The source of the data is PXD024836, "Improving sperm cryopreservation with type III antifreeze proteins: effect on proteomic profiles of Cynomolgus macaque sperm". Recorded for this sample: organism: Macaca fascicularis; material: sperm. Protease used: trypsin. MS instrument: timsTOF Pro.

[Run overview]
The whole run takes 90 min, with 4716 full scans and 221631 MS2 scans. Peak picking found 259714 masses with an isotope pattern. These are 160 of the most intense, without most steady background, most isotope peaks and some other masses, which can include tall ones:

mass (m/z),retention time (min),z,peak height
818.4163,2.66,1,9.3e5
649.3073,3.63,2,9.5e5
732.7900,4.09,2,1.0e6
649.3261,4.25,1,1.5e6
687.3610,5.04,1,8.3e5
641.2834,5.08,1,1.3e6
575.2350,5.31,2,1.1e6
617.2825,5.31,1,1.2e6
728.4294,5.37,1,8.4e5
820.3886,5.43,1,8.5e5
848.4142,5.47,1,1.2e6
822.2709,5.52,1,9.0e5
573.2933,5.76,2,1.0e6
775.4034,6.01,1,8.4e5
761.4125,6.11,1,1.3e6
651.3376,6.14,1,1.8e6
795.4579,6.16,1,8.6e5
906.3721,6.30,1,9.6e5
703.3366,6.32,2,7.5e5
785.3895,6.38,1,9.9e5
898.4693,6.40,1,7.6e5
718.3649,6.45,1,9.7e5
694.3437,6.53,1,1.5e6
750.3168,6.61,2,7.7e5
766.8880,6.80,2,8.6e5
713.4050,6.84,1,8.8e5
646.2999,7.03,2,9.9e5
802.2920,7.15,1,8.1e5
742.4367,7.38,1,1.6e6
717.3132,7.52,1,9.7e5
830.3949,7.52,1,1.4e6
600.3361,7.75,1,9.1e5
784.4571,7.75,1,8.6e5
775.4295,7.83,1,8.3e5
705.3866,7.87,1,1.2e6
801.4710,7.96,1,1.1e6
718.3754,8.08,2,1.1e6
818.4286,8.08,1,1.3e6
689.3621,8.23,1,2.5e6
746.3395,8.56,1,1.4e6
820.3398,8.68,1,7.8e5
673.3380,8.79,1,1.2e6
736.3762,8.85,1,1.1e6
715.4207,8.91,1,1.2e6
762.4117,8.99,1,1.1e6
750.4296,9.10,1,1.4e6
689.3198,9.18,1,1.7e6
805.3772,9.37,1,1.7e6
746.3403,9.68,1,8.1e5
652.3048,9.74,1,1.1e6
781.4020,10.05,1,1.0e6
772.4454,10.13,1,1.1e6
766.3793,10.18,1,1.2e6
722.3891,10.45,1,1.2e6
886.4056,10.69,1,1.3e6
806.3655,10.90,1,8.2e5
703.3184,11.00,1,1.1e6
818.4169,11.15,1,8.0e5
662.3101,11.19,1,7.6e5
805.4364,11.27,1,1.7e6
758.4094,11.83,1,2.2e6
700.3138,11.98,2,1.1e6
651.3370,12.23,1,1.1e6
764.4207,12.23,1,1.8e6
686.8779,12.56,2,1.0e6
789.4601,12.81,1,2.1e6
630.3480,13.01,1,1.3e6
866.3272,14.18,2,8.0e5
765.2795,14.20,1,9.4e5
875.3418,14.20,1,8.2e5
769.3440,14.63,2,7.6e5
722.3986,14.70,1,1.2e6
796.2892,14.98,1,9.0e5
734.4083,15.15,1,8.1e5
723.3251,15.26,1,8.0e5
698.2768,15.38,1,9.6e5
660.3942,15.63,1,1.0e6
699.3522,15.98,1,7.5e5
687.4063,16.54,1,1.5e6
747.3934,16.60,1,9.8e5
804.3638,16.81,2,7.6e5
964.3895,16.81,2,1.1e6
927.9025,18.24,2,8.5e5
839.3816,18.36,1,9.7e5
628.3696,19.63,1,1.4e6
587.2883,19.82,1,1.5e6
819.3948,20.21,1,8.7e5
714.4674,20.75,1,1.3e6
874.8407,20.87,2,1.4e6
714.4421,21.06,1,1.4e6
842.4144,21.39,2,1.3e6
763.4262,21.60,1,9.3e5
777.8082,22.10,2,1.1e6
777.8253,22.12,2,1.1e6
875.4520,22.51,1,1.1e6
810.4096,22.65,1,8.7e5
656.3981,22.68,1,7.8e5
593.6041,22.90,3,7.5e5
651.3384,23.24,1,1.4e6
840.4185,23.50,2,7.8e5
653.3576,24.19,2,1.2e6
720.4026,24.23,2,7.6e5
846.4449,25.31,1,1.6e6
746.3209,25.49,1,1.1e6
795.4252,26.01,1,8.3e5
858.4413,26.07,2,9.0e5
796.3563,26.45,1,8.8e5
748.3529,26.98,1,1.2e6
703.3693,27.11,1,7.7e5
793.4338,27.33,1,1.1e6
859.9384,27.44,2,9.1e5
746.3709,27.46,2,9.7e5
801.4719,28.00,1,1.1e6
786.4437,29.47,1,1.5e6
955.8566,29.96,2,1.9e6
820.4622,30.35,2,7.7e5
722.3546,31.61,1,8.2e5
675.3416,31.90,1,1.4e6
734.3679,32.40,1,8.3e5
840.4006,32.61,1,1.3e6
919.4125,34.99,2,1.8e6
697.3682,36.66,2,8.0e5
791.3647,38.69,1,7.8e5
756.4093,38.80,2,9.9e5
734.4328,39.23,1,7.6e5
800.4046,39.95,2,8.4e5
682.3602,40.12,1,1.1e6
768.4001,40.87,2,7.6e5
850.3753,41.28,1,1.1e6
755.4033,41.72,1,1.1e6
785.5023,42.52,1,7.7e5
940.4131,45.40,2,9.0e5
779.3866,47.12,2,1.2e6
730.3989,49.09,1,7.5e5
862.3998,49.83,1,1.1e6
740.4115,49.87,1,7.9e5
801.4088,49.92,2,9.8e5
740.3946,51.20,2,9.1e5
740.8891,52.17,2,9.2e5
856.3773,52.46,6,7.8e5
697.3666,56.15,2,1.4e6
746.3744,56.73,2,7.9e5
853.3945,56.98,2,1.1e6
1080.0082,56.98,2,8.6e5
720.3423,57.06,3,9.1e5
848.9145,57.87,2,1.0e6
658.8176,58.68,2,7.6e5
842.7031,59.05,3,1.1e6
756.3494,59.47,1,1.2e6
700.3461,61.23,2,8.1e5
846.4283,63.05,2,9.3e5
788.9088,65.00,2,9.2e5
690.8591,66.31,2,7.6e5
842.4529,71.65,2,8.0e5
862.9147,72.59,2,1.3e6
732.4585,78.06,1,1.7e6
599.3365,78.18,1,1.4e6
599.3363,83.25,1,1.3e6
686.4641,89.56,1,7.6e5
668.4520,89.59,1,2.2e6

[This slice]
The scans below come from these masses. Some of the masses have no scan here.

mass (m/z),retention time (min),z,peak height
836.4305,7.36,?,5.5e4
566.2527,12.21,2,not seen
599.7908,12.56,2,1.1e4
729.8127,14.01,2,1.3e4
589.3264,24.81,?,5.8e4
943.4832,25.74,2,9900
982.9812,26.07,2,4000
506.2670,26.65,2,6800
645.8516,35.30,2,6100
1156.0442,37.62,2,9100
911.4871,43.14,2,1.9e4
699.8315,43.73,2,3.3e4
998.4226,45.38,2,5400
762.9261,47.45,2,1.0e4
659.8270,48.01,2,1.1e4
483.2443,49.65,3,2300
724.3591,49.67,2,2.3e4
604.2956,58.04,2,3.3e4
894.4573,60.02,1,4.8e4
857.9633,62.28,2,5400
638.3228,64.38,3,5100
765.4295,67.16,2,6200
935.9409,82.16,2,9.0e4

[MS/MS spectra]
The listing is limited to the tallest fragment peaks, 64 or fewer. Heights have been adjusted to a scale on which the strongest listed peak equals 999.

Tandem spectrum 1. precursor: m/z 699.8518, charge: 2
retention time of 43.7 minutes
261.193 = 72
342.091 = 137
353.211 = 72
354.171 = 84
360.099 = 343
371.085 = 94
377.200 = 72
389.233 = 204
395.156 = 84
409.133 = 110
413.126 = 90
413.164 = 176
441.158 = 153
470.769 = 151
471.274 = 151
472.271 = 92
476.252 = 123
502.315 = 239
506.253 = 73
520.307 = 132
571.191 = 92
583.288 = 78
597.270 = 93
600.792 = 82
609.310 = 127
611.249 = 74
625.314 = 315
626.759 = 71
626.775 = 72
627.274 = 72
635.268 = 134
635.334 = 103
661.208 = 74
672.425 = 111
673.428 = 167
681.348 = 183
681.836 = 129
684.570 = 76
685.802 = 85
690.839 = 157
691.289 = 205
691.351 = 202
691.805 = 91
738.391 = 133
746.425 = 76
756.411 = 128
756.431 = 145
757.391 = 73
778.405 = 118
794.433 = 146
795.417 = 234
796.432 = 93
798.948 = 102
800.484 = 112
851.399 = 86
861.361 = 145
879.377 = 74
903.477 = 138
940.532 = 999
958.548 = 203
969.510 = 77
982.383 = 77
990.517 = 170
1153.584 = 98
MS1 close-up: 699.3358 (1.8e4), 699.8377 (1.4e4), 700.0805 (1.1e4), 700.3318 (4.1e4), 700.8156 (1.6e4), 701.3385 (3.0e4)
Matches:
* EDDVGT(-h2o)GAGLLEIK (probable)
Fragment annotation: 940.532 y10, 360.099 b3, 502.315 y4, 389.233 y3, 691.351 p-NH3++, 690.839 p-H2O++, 441.158 b4-H2O, 470.769 y10++, 471.274 y10++ iso1, 342.091 b3-H2O, 520.307 y11++, 800.484 y8, 672.425 y6, 635.334 y13++, 879.377 b10-H2O

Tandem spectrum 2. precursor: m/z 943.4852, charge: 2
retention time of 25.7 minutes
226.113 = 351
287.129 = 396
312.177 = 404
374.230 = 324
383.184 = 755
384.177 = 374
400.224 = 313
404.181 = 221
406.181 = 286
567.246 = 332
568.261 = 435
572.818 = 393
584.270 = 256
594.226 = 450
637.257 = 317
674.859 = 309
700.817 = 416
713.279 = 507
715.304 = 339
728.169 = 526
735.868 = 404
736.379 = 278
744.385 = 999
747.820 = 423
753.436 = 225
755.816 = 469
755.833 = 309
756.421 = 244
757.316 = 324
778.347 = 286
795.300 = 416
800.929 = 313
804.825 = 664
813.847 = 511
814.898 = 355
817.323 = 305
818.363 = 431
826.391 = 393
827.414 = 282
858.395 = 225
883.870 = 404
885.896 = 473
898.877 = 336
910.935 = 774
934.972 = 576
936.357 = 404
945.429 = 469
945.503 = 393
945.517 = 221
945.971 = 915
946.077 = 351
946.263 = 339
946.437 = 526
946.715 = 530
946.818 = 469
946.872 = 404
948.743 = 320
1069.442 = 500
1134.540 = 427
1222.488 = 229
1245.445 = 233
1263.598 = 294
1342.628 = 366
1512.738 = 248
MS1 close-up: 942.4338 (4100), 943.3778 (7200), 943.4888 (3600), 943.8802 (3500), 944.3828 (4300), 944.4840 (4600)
Matches:
* TANLPQKPSGGTSIC(cam)GGLK (unlikely)
Fragment annotation: 934.972 p-NH3++, 400.224 b4, 1512.738 b15, 753.436 b7

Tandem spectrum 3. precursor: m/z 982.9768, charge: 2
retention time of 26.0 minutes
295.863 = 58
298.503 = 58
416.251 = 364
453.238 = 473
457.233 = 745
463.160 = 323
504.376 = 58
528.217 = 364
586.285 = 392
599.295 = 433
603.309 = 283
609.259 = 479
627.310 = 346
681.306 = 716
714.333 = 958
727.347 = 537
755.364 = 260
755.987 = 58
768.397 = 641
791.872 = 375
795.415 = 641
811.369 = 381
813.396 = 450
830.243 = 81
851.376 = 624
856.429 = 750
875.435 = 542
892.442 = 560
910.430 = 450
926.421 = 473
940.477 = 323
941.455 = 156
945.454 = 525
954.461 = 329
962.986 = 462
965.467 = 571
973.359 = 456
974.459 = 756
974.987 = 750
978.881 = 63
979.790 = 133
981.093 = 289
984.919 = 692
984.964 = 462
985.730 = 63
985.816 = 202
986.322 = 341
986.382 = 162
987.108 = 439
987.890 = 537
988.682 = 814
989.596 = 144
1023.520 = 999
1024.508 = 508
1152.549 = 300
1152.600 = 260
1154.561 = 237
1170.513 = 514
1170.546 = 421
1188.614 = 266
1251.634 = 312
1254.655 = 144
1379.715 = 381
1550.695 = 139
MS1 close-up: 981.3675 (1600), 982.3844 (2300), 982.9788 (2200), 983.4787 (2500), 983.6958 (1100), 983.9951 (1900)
Matches:
* SQLQEQVELDQNHLQR (likely)
Fragment annotation: 1023.520 y8, 714.333 b6, 974.459 p-NH3++, 457.233 b4, 795.415 y6, 892.442 y7-H2O, 875.435 y14++, 813.396 b7, 910.430 y7, 1170.546 b10, 586.285 b5, 416.251 y3, 1251.634 y10, 1152.549 b10-H2O

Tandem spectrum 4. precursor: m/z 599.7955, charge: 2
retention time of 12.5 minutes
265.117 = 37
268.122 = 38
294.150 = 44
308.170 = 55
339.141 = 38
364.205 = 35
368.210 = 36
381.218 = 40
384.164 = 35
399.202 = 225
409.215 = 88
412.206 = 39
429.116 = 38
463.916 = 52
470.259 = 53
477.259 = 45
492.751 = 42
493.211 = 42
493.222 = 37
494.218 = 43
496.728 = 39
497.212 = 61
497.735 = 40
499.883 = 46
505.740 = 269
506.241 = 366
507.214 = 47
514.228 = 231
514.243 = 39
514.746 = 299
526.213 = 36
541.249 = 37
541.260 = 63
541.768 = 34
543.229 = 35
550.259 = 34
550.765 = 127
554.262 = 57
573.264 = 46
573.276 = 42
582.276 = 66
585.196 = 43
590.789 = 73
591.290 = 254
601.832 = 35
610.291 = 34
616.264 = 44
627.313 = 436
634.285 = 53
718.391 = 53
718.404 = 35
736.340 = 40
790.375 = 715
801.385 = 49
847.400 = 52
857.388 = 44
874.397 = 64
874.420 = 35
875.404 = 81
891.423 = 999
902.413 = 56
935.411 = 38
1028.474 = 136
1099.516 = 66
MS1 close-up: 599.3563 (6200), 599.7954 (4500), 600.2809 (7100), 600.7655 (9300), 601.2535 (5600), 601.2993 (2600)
Matches:
* VAHTYLDSHR (confident)
Fragment annotation: 891.423 y7, 790.375 y6, 627.313 y5, 506.241 y8-NH3++, 514.746 y8++, 505.740 y8-H2O++, 591.290 p-NH3++, 399.202 y3, 1028.474 y8, 409.215 b4, 590.789 p-H2O++, 1099.516 y9, 874.397 y7-NH3, 541.260 y9-H2O++, 497.212 y4-NH3, 554.262 b5-H2O, 308.170 b3, 381.218 a4, 514.243 y4, 265.117 internal-TY, 493.222 internal-TYLD, 550.259 y9++, 610.291 y5-NH3

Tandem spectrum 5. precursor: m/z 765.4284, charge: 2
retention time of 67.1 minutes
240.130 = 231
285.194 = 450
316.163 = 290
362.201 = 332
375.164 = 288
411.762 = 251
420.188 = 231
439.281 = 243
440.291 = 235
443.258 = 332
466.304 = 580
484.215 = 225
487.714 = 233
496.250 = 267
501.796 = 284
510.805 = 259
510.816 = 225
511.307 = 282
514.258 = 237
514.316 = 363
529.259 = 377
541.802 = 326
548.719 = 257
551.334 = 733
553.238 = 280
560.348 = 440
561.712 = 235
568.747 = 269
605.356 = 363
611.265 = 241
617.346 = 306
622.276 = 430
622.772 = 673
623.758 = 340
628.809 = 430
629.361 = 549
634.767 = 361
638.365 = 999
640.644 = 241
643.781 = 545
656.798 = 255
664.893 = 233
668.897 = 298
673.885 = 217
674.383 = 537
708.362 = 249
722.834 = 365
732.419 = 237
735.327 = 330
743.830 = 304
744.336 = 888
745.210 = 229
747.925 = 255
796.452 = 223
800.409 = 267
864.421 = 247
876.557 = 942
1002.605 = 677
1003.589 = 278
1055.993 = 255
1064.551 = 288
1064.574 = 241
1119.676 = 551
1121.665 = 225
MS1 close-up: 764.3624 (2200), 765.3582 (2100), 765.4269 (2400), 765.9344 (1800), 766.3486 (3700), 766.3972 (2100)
Matches:
* LRPVPSLLGSVSSAF (possible)
Fragment annotation: 638.365 b13-H2O++, 876.557 b8, 551.334 b11-H2O++, 1002.605 b10-H2O, 466.304 b4, 1119.676 b11, 674.383 b14-NH3++, 560.348 b11++, 1064.551 y11, 501.796 b10-H2O++, 1003.589 b10-NH3, 510.816 b10++, 673.885 b14-H2O++

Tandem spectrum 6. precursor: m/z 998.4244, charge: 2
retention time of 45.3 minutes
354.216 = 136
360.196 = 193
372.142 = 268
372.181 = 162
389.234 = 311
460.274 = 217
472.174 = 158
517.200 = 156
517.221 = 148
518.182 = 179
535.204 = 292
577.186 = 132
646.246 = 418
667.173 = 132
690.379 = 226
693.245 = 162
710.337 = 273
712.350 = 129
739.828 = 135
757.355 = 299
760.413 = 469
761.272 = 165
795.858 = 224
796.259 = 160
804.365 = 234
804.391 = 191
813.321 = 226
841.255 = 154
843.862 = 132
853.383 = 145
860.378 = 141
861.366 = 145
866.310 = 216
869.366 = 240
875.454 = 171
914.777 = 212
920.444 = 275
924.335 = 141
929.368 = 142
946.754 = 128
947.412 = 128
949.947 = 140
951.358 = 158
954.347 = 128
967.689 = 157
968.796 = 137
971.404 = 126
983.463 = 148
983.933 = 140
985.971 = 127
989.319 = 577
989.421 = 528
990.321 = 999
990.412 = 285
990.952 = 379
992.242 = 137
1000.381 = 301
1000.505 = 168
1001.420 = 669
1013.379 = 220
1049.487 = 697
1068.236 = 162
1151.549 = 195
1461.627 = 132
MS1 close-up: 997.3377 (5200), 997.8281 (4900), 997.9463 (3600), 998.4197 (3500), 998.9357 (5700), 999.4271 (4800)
Matches:
* EEMQQDSVEC(cam)ATQALEK (confident)
Fragment annotation: 1049.487 y9, 989.421 p-H2O++, 760.413 y7, 646.246 b5, 389.234 y3, 920.444 y8, 460.274 y4, 518.182 b4, 761.272 b6, 517.200 internal-EMQQ, 929.368 b8-H2O, 860.378 y15-H2O++

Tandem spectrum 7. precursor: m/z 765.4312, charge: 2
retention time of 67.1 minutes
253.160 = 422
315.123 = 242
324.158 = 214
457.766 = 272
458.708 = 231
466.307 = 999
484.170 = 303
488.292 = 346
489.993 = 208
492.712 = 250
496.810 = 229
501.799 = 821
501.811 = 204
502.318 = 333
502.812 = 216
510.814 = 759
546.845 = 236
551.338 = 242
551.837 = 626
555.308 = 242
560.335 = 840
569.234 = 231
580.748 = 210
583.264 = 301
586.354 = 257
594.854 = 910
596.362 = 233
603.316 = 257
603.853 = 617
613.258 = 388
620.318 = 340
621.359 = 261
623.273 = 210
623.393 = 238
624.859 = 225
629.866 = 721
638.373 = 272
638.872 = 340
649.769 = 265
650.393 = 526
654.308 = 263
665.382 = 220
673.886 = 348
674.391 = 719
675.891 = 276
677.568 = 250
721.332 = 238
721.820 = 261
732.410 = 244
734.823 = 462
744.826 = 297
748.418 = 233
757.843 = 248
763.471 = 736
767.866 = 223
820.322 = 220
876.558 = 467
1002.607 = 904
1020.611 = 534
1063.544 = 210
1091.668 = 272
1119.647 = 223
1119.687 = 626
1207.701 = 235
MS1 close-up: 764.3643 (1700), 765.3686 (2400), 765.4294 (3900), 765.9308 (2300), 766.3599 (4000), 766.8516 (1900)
Matches:
* LRPVPSLLGSVSSAF (confident)
Fragment annotation: 466.307 b4, 594.854 b12-H2O++, 1002.607 b10-H2O, 560.335 b11++, 510.814 b10++, 763.471 b7, 674.391 b14-NH3++, 551.837 b11-NH3++, 1119.687 b11, 603.853 b12++, 1020.611 b10, 650.393 b6, 876.558 b8, 253.160 b2-NH3, 673.886 b14-H2O++, 638.872 b13-NH3++, 638.373 b13-H2O++, 654.308 y7, 551.338 b11-H2O++, 555.308 internal-PSLLGS, 324.158 y3, 501.811 b10-H2O++

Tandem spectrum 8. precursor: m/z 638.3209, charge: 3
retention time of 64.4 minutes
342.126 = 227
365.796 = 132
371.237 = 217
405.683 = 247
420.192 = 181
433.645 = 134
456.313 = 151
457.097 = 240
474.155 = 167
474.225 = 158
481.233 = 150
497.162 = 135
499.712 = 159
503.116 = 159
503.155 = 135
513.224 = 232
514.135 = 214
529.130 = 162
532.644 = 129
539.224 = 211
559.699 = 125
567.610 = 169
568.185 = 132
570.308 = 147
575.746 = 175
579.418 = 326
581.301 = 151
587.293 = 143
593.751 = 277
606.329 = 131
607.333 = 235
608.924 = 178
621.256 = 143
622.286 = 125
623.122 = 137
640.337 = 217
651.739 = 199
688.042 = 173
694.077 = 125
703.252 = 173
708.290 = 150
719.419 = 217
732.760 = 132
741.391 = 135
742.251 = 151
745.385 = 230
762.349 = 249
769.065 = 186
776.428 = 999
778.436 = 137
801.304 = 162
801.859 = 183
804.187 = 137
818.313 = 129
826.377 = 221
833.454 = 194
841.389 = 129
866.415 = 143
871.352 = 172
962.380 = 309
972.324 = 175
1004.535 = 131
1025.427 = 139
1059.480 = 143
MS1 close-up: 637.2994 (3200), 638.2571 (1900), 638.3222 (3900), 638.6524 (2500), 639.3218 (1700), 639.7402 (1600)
Matches:
* HLQENWTDIGLGIFNR (probable)
Fragment annotation: 776.428 y7, 719.419 y6, 606.329 y5, 1004.535 y9, 622.286 b5

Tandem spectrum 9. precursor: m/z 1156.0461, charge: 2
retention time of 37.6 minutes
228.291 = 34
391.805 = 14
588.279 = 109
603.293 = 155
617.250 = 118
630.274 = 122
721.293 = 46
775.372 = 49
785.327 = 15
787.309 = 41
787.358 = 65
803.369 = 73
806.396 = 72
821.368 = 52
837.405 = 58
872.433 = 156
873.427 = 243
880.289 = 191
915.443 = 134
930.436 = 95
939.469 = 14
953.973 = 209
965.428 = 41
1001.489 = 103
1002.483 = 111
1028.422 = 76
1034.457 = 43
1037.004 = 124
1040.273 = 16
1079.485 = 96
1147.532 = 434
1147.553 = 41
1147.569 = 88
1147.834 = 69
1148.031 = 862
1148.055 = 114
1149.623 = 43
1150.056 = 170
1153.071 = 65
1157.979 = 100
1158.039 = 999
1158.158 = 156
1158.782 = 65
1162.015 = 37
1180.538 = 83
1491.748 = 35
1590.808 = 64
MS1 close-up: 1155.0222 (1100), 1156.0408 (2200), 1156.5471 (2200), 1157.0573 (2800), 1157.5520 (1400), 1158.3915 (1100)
Matches:
* QDYLNSVIYTNQPTAQYHR (likely)
Fragment annotation: 872.433 y7, 603.293 y4, 915.443 b8-H2O, 617.250 b5-NH3, 1079.485 b9-NH3, 1180.538 b10-NH3, 803.369 b7-NH3, 1590.808 y13, 775.372 y6, 1147.553 p-NH3++, 1491.748 y12

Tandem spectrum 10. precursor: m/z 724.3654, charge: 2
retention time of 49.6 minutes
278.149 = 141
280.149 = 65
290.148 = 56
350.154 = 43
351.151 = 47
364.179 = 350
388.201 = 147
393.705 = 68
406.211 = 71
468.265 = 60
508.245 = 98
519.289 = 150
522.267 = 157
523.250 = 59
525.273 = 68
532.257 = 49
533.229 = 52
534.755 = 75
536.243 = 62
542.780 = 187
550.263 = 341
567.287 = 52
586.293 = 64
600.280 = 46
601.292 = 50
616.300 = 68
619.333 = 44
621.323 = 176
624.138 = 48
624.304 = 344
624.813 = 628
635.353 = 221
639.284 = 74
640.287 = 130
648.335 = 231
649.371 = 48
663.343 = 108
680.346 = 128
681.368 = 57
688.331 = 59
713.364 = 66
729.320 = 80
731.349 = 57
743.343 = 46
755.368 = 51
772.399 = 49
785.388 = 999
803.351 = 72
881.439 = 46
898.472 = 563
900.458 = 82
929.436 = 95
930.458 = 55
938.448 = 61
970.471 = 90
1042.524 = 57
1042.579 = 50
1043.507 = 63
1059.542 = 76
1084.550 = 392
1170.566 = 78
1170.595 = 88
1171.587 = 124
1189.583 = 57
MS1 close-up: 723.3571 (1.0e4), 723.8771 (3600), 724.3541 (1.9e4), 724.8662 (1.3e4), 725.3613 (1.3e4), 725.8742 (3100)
Matches:
* SLYWLHELQMK (confident)
Fragment annotation: 785.388 y6, 898.472 y7, 1084.550 y8, 364.179 b3, 624.304 y9++, 550.263 b4, 648.335 y5, 635.353 a5, 542.780 y8++, 522.267 a4, 519.289 y4, 278.149 y2, 663.343 b5, 508.245 internal-HELQ, 929.436 b7, 1170.595 b9, 406.211 y3, 1042.524 b8, 532.257 b4-H2O, 881.439 y7-NH3

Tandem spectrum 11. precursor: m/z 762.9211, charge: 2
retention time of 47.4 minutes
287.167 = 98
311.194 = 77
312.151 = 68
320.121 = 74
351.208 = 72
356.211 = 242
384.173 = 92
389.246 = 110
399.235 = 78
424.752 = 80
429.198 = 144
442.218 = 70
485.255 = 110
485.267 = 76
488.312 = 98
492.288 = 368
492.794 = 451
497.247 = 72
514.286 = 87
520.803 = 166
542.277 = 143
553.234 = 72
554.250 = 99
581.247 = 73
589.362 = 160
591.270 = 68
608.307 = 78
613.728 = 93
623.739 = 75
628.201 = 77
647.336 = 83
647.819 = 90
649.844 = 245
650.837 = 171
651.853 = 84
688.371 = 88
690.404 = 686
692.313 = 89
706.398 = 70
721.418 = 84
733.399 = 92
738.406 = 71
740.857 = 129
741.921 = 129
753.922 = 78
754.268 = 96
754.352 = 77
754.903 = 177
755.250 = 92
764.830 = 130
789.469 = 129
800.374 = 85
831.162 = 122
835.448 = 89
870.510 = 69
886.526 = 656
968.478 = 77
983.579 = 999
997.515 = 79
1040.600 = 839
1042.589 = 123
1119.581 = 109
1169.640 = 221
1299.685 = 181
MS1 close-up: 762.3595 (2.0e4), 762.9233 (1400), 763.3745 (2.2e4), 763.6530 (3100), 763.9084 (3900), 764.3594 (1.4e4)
Matches:
* LLEEGPPVTTVLTR (probable)
Fragment annotation: 983.579 y9, 1040.600 y10, 690.404 y6, 886.526 y8, 492.794 y9++ iso1, 492.288 y9++, 649.844 y12++, 356.211 b3, 1169.640 y11, 520.803 y10++, 589.362 y5, 542.277 b5, 789.469 y7, 485.255 b4, 389.246 y3, 488.312 y4, 835.448 b8, 753.922 p-H2O++

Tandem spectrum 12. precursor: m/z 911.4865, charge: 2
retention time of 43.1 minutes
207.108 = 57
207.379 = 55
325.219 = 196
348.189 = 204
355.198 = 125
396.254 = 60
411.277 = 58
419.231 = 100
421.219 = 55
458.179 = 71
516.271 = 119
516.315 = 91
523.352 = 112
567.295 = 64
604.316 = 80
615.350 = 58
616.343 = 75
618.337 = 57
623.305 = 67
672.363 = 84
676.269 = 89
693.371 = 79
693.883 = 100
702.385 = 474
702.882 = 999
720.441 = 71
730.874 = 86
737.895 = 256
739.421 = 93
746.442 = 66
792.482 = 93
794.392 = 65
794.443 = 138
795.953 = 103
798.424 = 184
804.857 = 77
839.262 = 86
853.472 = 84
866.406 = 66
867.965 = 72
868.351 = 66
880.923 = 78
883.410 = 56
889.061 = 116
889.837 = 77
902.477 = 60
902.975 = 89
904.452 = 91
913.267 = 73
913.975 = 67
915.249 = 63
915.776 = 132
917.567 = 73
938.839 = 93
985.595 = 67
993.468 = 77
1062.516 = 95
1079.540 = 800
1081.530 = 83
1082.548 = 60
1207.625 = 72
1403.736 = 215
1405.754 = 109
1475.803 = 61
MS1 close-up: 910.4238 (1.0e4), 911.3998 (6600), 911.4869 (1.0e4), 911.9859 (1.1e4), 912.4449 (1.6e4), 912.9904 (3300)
Matches:
* SFLAPVKPVNFVSSSSR (confident)
Fragment annotation: 1079.540 y10, 702.385 y13++, 737.895 y14++, 1403.736 y13, 348.189 b3, 325.219 internal-PVK, 794.443 y15++, 516.271 b5, 419.231 b4, 693.883 b13++, 1062.516 y10-NH3, 902.975 p-NH3++, 604.316 y11++, 693.371 y13-H2O++, 867.965 y16++, 1207.625 y11, 866.406 y8-NH3, 396.254 internal-APVK, 902.477 p-H2O++, 615.350 b6, 207.108 a2, 883.410 y8

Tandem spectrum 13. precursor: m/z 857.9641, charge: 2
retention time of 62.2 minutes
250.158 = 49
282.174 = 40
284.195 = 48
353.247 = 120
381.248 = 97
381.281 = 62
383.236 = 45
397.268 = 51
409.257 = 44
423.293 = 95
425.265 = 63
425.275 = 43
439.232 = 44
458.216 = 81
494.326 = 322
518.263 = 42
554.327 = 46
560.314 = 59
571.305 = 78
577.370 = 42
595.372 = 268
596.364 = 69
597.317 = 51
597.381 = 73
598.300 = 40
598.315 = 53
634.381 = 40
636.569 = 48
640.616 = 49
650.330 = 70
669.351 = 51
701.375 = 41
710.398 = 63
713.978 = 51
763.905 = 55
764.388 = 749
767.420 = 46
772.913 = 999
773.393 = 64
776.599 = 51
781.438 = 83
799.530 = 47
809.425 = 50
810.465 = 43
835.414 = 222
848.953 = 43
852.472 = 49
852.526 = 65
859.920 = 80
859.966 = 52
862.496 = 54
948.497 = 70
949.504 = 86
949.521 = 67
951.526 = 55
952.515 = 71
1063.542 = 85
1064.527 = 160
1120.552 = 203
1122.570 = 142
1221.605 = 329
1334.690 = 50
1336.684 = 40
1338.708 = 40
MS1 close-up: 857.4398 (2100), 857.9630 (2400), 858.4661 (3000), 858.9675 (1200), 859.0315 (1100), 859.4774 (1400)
Matches:
* VAPILTGDLAPLDTYR (confident)
Fragment annotation: 772.913 y14++, 764.388 y6, 1221.605 y11, 494.326 b5, 595.372 b6, 835.414 y7, 1120.552 y10, 381.248 b4, 1063.542 y9, 948.497 y8, 951.526 b10, 763.905 y14-H2O++, 862.496 b9-H2O, 597.317 internal-PILTGD, 1334.690 y12, 250.158 b3-H2O, 767.420 b8, 439.232 y3, 425.275 internal-PILT, 848.953 p-H2O++, 577.370 b6-H2O, 634.381 b7-H2O

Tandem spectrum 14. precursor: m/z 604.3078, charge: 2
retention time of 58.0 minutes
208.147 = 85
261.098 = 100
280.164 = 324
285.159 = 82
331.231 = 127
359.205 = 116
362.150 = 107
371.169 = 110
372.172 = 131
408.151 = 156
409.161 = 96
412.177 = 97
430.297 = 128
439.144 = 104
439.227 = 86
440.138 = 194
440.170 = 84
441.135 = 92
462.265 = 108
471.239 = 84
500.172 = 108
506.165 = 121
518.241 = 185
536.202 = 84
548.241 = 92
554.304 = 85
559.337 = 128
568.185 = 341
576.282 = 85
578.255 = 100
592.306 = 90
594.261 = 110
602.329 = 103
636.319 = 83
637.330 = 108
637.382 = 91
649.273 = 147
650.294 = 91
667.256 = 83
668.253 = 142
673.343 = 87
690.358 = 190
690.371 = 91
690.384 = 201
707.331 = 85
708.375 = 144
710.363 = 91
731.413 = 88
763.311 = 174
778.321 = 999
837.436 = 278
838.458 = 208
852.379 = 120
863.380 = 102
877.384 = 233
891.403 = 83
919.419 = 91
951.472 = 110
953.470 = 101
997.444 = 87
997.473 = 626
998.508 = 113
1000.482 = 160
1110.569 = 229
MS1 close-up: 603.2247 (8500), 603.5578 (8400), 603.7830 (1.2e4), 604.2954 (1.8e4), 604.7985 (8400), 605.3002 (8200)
Matches:
* PLC(cam)FMEVLAK (confident)
Fragment annotation: 778.321 b6, 997.473 y8, 568.185 internal-C(cam)FME, 837.436 y7, 877.384 b7, 1110.569 y9, 690.384 y6, 518.241 b4, 408.151 internal-FME, 649.273 b5, 430.297 y4, 559.337 y5, 331.231 y3, 371.169 b3, 439.144 internal-C(cam)FM, 673.343 y6-NH3

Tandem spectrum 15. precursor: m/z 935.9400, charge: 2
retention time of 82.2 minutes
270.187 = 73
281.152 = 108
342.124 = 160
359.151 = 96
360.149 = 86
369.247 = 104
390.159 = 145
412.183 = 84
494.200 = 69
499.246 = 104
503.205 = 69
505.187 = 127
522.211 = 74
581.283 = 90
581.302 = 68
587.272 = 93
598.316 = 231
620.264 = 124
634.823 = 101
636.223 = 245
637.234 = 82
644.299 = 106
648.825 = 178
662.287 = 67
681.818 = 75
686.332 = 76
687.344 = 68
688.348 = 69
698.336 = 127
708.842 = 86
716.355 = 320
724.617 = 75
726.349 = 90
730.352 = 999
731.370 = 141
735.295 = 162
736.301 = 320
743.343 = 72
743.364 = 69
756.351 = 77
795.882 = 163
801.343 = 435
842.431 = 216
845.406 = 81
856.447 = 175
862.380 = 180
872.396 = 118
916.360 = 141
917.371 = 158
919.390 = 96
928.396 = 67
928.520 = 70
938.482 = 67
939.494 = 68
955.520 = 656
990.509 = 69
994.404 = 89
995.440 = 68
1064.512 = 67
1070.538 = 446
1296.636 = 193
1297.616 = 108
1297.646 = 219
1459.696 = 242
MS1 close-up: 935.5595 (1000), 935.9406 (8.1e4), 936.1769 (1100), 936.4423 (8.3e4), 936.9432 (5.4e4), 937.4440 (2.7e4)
Matches:
* VVAVNDPFIDPEYMVY (confident)
Fragment annotation: 955.520 b9, 1070.538 b10, 801.343 y6, 1459.696 b13, 598.316 b6, 1297.646 b12 iso1, 842.431 b8, 1296.636 b12, 342.124 internal-DPE, 917.371 y7 iso1, 916.360 y7, 505.187 internal-DPEY, 281.152 y2, 369.247 b4, 581.283 b6-NH3, 412.183 y3, 939.494 b9-NH3 iso1, 938.482 b9-NH3

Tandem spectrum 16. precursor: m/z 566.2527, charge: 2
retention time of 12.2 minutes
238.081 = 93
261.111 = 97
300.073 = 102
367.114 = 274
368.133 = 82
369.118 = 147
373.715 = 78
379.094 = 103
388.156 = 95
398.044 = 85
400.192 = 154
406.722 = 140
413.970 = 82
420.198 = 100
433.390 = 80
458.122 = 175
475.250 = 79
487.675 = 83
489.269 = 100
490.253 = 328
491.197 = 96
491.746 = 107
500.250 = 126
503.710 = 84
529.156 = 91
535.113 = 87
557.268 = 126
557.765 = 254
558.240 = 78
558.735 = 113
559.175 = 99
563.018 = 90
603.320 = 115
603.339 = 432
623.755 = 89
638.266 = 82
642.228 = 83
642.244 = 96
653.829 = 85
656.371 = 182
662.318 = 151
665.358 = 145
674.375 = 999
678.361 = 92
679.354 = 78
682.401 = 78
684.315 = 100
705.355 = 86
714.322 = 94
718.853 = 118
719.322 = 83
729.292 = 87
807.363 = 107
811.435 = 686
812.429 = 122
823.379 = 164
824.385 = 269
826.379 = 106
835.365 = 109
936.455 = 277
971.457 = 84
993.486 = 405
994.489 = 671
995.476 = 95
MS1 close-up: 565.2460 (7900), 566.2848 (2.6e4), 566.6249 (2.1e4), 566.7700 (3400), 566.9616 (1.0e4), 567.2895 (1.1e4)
Matches:
* C(cam)C(cam)HAISLDR (confident)
Fragment annotation: 674.375 y6, 811.435 y7, 603.339 y5, 490.253 y4, 656.371 y6-H2O, 458.122 b3, 642.244 b5, 529.156 b4, 971.457 y8

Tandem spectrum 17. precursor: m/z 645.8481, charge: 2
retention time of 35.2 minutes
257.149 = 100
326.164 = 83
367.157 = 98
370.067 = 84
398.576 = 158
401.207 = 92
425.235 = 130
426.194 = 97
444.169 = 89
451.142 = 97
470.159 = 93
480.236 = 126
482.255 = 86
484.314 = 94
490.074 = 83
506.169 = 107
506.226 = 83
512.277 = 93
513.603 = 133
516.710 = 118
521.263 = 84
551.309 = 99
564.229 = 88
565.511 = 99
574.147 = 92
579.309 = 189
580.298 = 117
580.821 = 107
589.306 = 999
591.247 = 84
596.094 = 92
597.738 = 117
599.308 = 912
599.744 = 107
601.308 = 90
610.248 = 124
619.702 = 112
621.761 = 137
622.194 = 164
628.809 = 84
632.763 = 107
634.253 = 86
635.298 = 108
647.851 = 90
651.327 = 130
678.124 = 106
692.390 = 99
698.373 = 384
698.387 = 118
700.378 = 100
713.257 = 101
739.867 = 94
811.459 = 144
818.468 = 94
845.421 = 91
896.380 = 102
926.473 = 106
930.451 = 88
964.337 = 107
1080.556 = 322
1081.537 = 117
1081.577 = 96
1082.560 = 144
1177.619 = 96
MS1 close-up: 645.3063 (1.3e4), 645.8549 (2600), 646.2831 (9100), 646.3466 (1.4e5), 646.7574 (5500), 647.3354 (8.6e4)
Matches:
* IPGPDIVPTPER (confident)
Fragment annotation: 589.306 y11++, 599.308 y5, 1080.556 y10, 579.309 internal-PGPDIV, 811.459 y7, 425.235 internal-PDIV, 480.236 b5, 698.387 y6, 580.298 y11-H2O++, 926.473 y8, 692.390 b7, 367.157 internal-PGPD, 1177.619 y11, 512.277 y9++, 401.207 y3

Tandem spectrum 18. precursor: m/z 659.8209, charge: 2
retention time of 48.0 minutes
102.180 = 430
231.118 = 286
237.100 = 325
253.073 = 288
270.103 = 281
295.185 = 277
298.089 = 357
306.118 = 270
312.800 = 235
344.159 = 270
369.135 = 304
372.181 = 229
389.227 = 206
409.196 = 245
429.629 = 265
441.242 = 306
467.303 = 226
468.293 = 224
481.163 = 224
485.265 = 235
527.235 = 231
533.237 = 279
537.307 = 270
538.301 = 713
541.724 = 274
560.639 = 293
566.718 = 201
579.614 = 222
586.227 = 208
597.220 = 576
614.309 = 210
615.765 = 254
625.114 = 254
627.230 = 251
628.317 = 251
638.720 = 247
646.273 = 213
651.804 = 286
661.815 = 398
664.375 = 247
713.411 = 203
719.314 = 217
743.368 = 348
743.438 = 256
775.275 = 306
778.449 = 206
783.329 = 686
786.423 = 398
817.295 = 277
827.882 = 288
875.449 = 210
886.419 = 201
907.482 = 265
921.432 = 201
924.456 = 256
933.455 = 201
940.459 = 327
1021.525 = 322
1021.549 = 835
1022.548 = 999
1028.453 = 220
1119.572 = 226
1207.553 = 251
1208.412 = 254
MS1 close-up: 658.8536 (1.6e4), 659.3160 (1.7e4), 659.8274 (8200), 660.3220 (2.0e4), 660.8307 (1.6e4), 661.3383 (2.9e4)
Matches:
* C(cam)HPAMALPFFK (unlikely)
Fragment annotation: 1022.548 y9 iso1, 1021.549 y9, 538.301 y4, 597.220 b5, 441.242 y3, 270.103 a2, 907.482 y8-NH3

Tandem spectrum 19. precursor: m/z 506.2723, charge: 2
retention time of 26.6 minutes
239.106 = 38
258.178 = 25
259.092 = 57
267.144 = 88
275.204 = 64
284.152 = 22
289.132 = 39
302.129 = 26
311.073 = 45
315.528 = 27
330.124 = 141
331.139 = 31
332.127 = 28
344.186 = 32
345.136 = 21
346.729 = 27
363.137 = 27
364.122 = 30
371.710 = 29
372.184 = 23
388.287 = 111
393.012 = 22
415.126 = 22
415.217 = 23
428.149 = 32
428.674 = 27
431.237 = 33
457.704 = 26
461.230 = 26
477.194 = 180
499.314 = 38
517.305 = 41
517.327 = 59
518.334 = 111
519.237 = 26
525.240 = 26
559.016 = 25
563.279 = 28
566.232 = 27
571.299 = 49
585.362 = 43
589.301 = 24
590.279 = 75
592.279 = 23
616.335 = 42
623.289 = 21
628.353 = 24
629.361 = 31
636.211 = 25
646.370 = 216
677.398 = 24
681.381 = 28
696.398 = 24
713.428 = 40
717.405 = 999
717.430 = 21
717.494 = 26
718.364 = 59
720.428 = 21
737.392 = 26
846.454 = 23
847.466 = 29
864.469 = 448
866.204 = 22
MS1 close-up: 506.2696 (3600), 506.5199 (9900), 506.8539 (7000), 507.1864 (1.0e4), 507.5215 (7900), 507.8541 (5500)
Matches:
* FFAEEIKK (confident)
Fragment annotation: 717.405 y6, 864.469 y7, 646.370 y5, 477.194 internal-FAEE, 330.124 internal-AEE, 388.287 y3, 267.144 a2, 275.204 y2, 517.327 y4, 499.314 y4-H2O, 258.178 y2-NH3, 628.353 y5-H2O, 846.454 y7-H2O

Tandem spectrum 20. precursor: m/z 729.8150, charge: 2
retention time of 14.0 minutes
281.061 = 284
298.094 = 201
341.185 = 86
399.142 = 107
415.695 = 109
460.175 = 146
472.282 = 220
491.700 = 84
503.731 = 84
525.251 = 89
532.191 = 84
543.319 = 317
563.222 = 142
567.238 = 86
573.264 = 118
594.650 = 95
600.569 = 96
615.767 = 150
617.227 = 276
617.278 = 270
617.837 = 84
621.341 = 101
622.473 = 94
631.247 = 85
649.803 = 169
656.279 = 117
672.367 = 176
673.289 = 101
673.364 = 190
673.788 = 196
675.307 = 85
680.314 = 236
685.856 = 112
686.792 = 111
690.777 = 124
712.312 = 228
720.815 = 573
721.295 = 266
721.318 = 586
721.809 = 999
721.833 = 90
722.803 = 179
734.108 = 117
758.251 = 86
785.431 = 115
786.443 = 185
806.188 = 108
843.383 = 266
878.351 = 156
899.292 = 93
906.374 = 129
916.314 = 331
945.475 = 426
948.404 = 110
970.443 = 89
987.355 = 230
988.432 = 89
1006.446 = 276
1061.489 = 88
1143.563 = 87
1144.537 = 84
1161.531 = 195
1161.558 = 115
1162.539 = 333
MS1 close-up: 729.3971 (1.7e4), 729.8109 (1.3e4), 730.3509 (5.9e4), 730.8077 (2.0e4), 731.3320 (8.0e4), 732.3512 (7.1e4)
Matches:
* C(cam)HTDC(cam)LEAPLSR (confident)
Fragment annotation: 721.318 p-NH3++, 720.815 p-H2O++, 945.475 y8, 916.314 b7, 543.319 y5, 987.355 b8, 472.282 y4, 298.094 b2, 672.367 y6, 649.803 y11++, 785.431 y7, 1161.558 y10, 399.142 b3, 1144.537 y10-NH3

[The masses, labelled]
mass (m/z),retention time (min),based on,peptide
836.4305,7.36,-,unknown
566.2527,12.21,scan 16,C(cam)C(cam)HAISLDR
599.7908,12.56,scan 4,VAHTYLDSHR
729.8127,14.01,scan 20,C(cam)HTDC(cam)LEAPLSR
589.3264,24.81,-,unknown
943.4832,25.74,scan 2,TANLPQKPSGGTSIC(cam)GGLK (only a guess)
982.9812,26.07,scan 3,SQLQEQVELDQNHLQR (uncertain)
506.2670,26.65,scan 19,FFAEEIKK
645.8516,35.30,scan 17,IPGPDIVPTPER
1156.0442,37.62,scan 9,QDYLNSVIYTNQPTAQYHR (uncertain)
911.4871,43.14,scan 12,SFLAPVKPVNFVSSSSR
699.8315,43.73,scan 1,EDDVGT(-h2o)GAGLLEIK
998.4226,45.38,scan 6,EEMQQDSVEC(cam)ATQALEK
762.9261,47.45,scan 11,LLEEGPPVTTVLTR
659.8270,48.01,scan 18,C(cam)HPAMALPFFK (only a guess)
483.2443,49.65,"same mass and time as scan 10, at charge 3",SLYWLHELQMK
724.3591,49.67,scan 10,SLYWLHELQMK
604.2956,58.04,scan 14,PLC(cam)FMEVLAK
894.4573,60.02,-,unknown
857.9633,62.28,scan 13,VAPILTGDLAPLDTYR
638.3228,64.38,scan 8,HLQENWTDIGLGIFNR
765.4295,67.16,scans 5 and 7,LRPVPSLLGSVSSAF
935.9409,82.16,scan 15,VVAVNDPFIDPEYMVY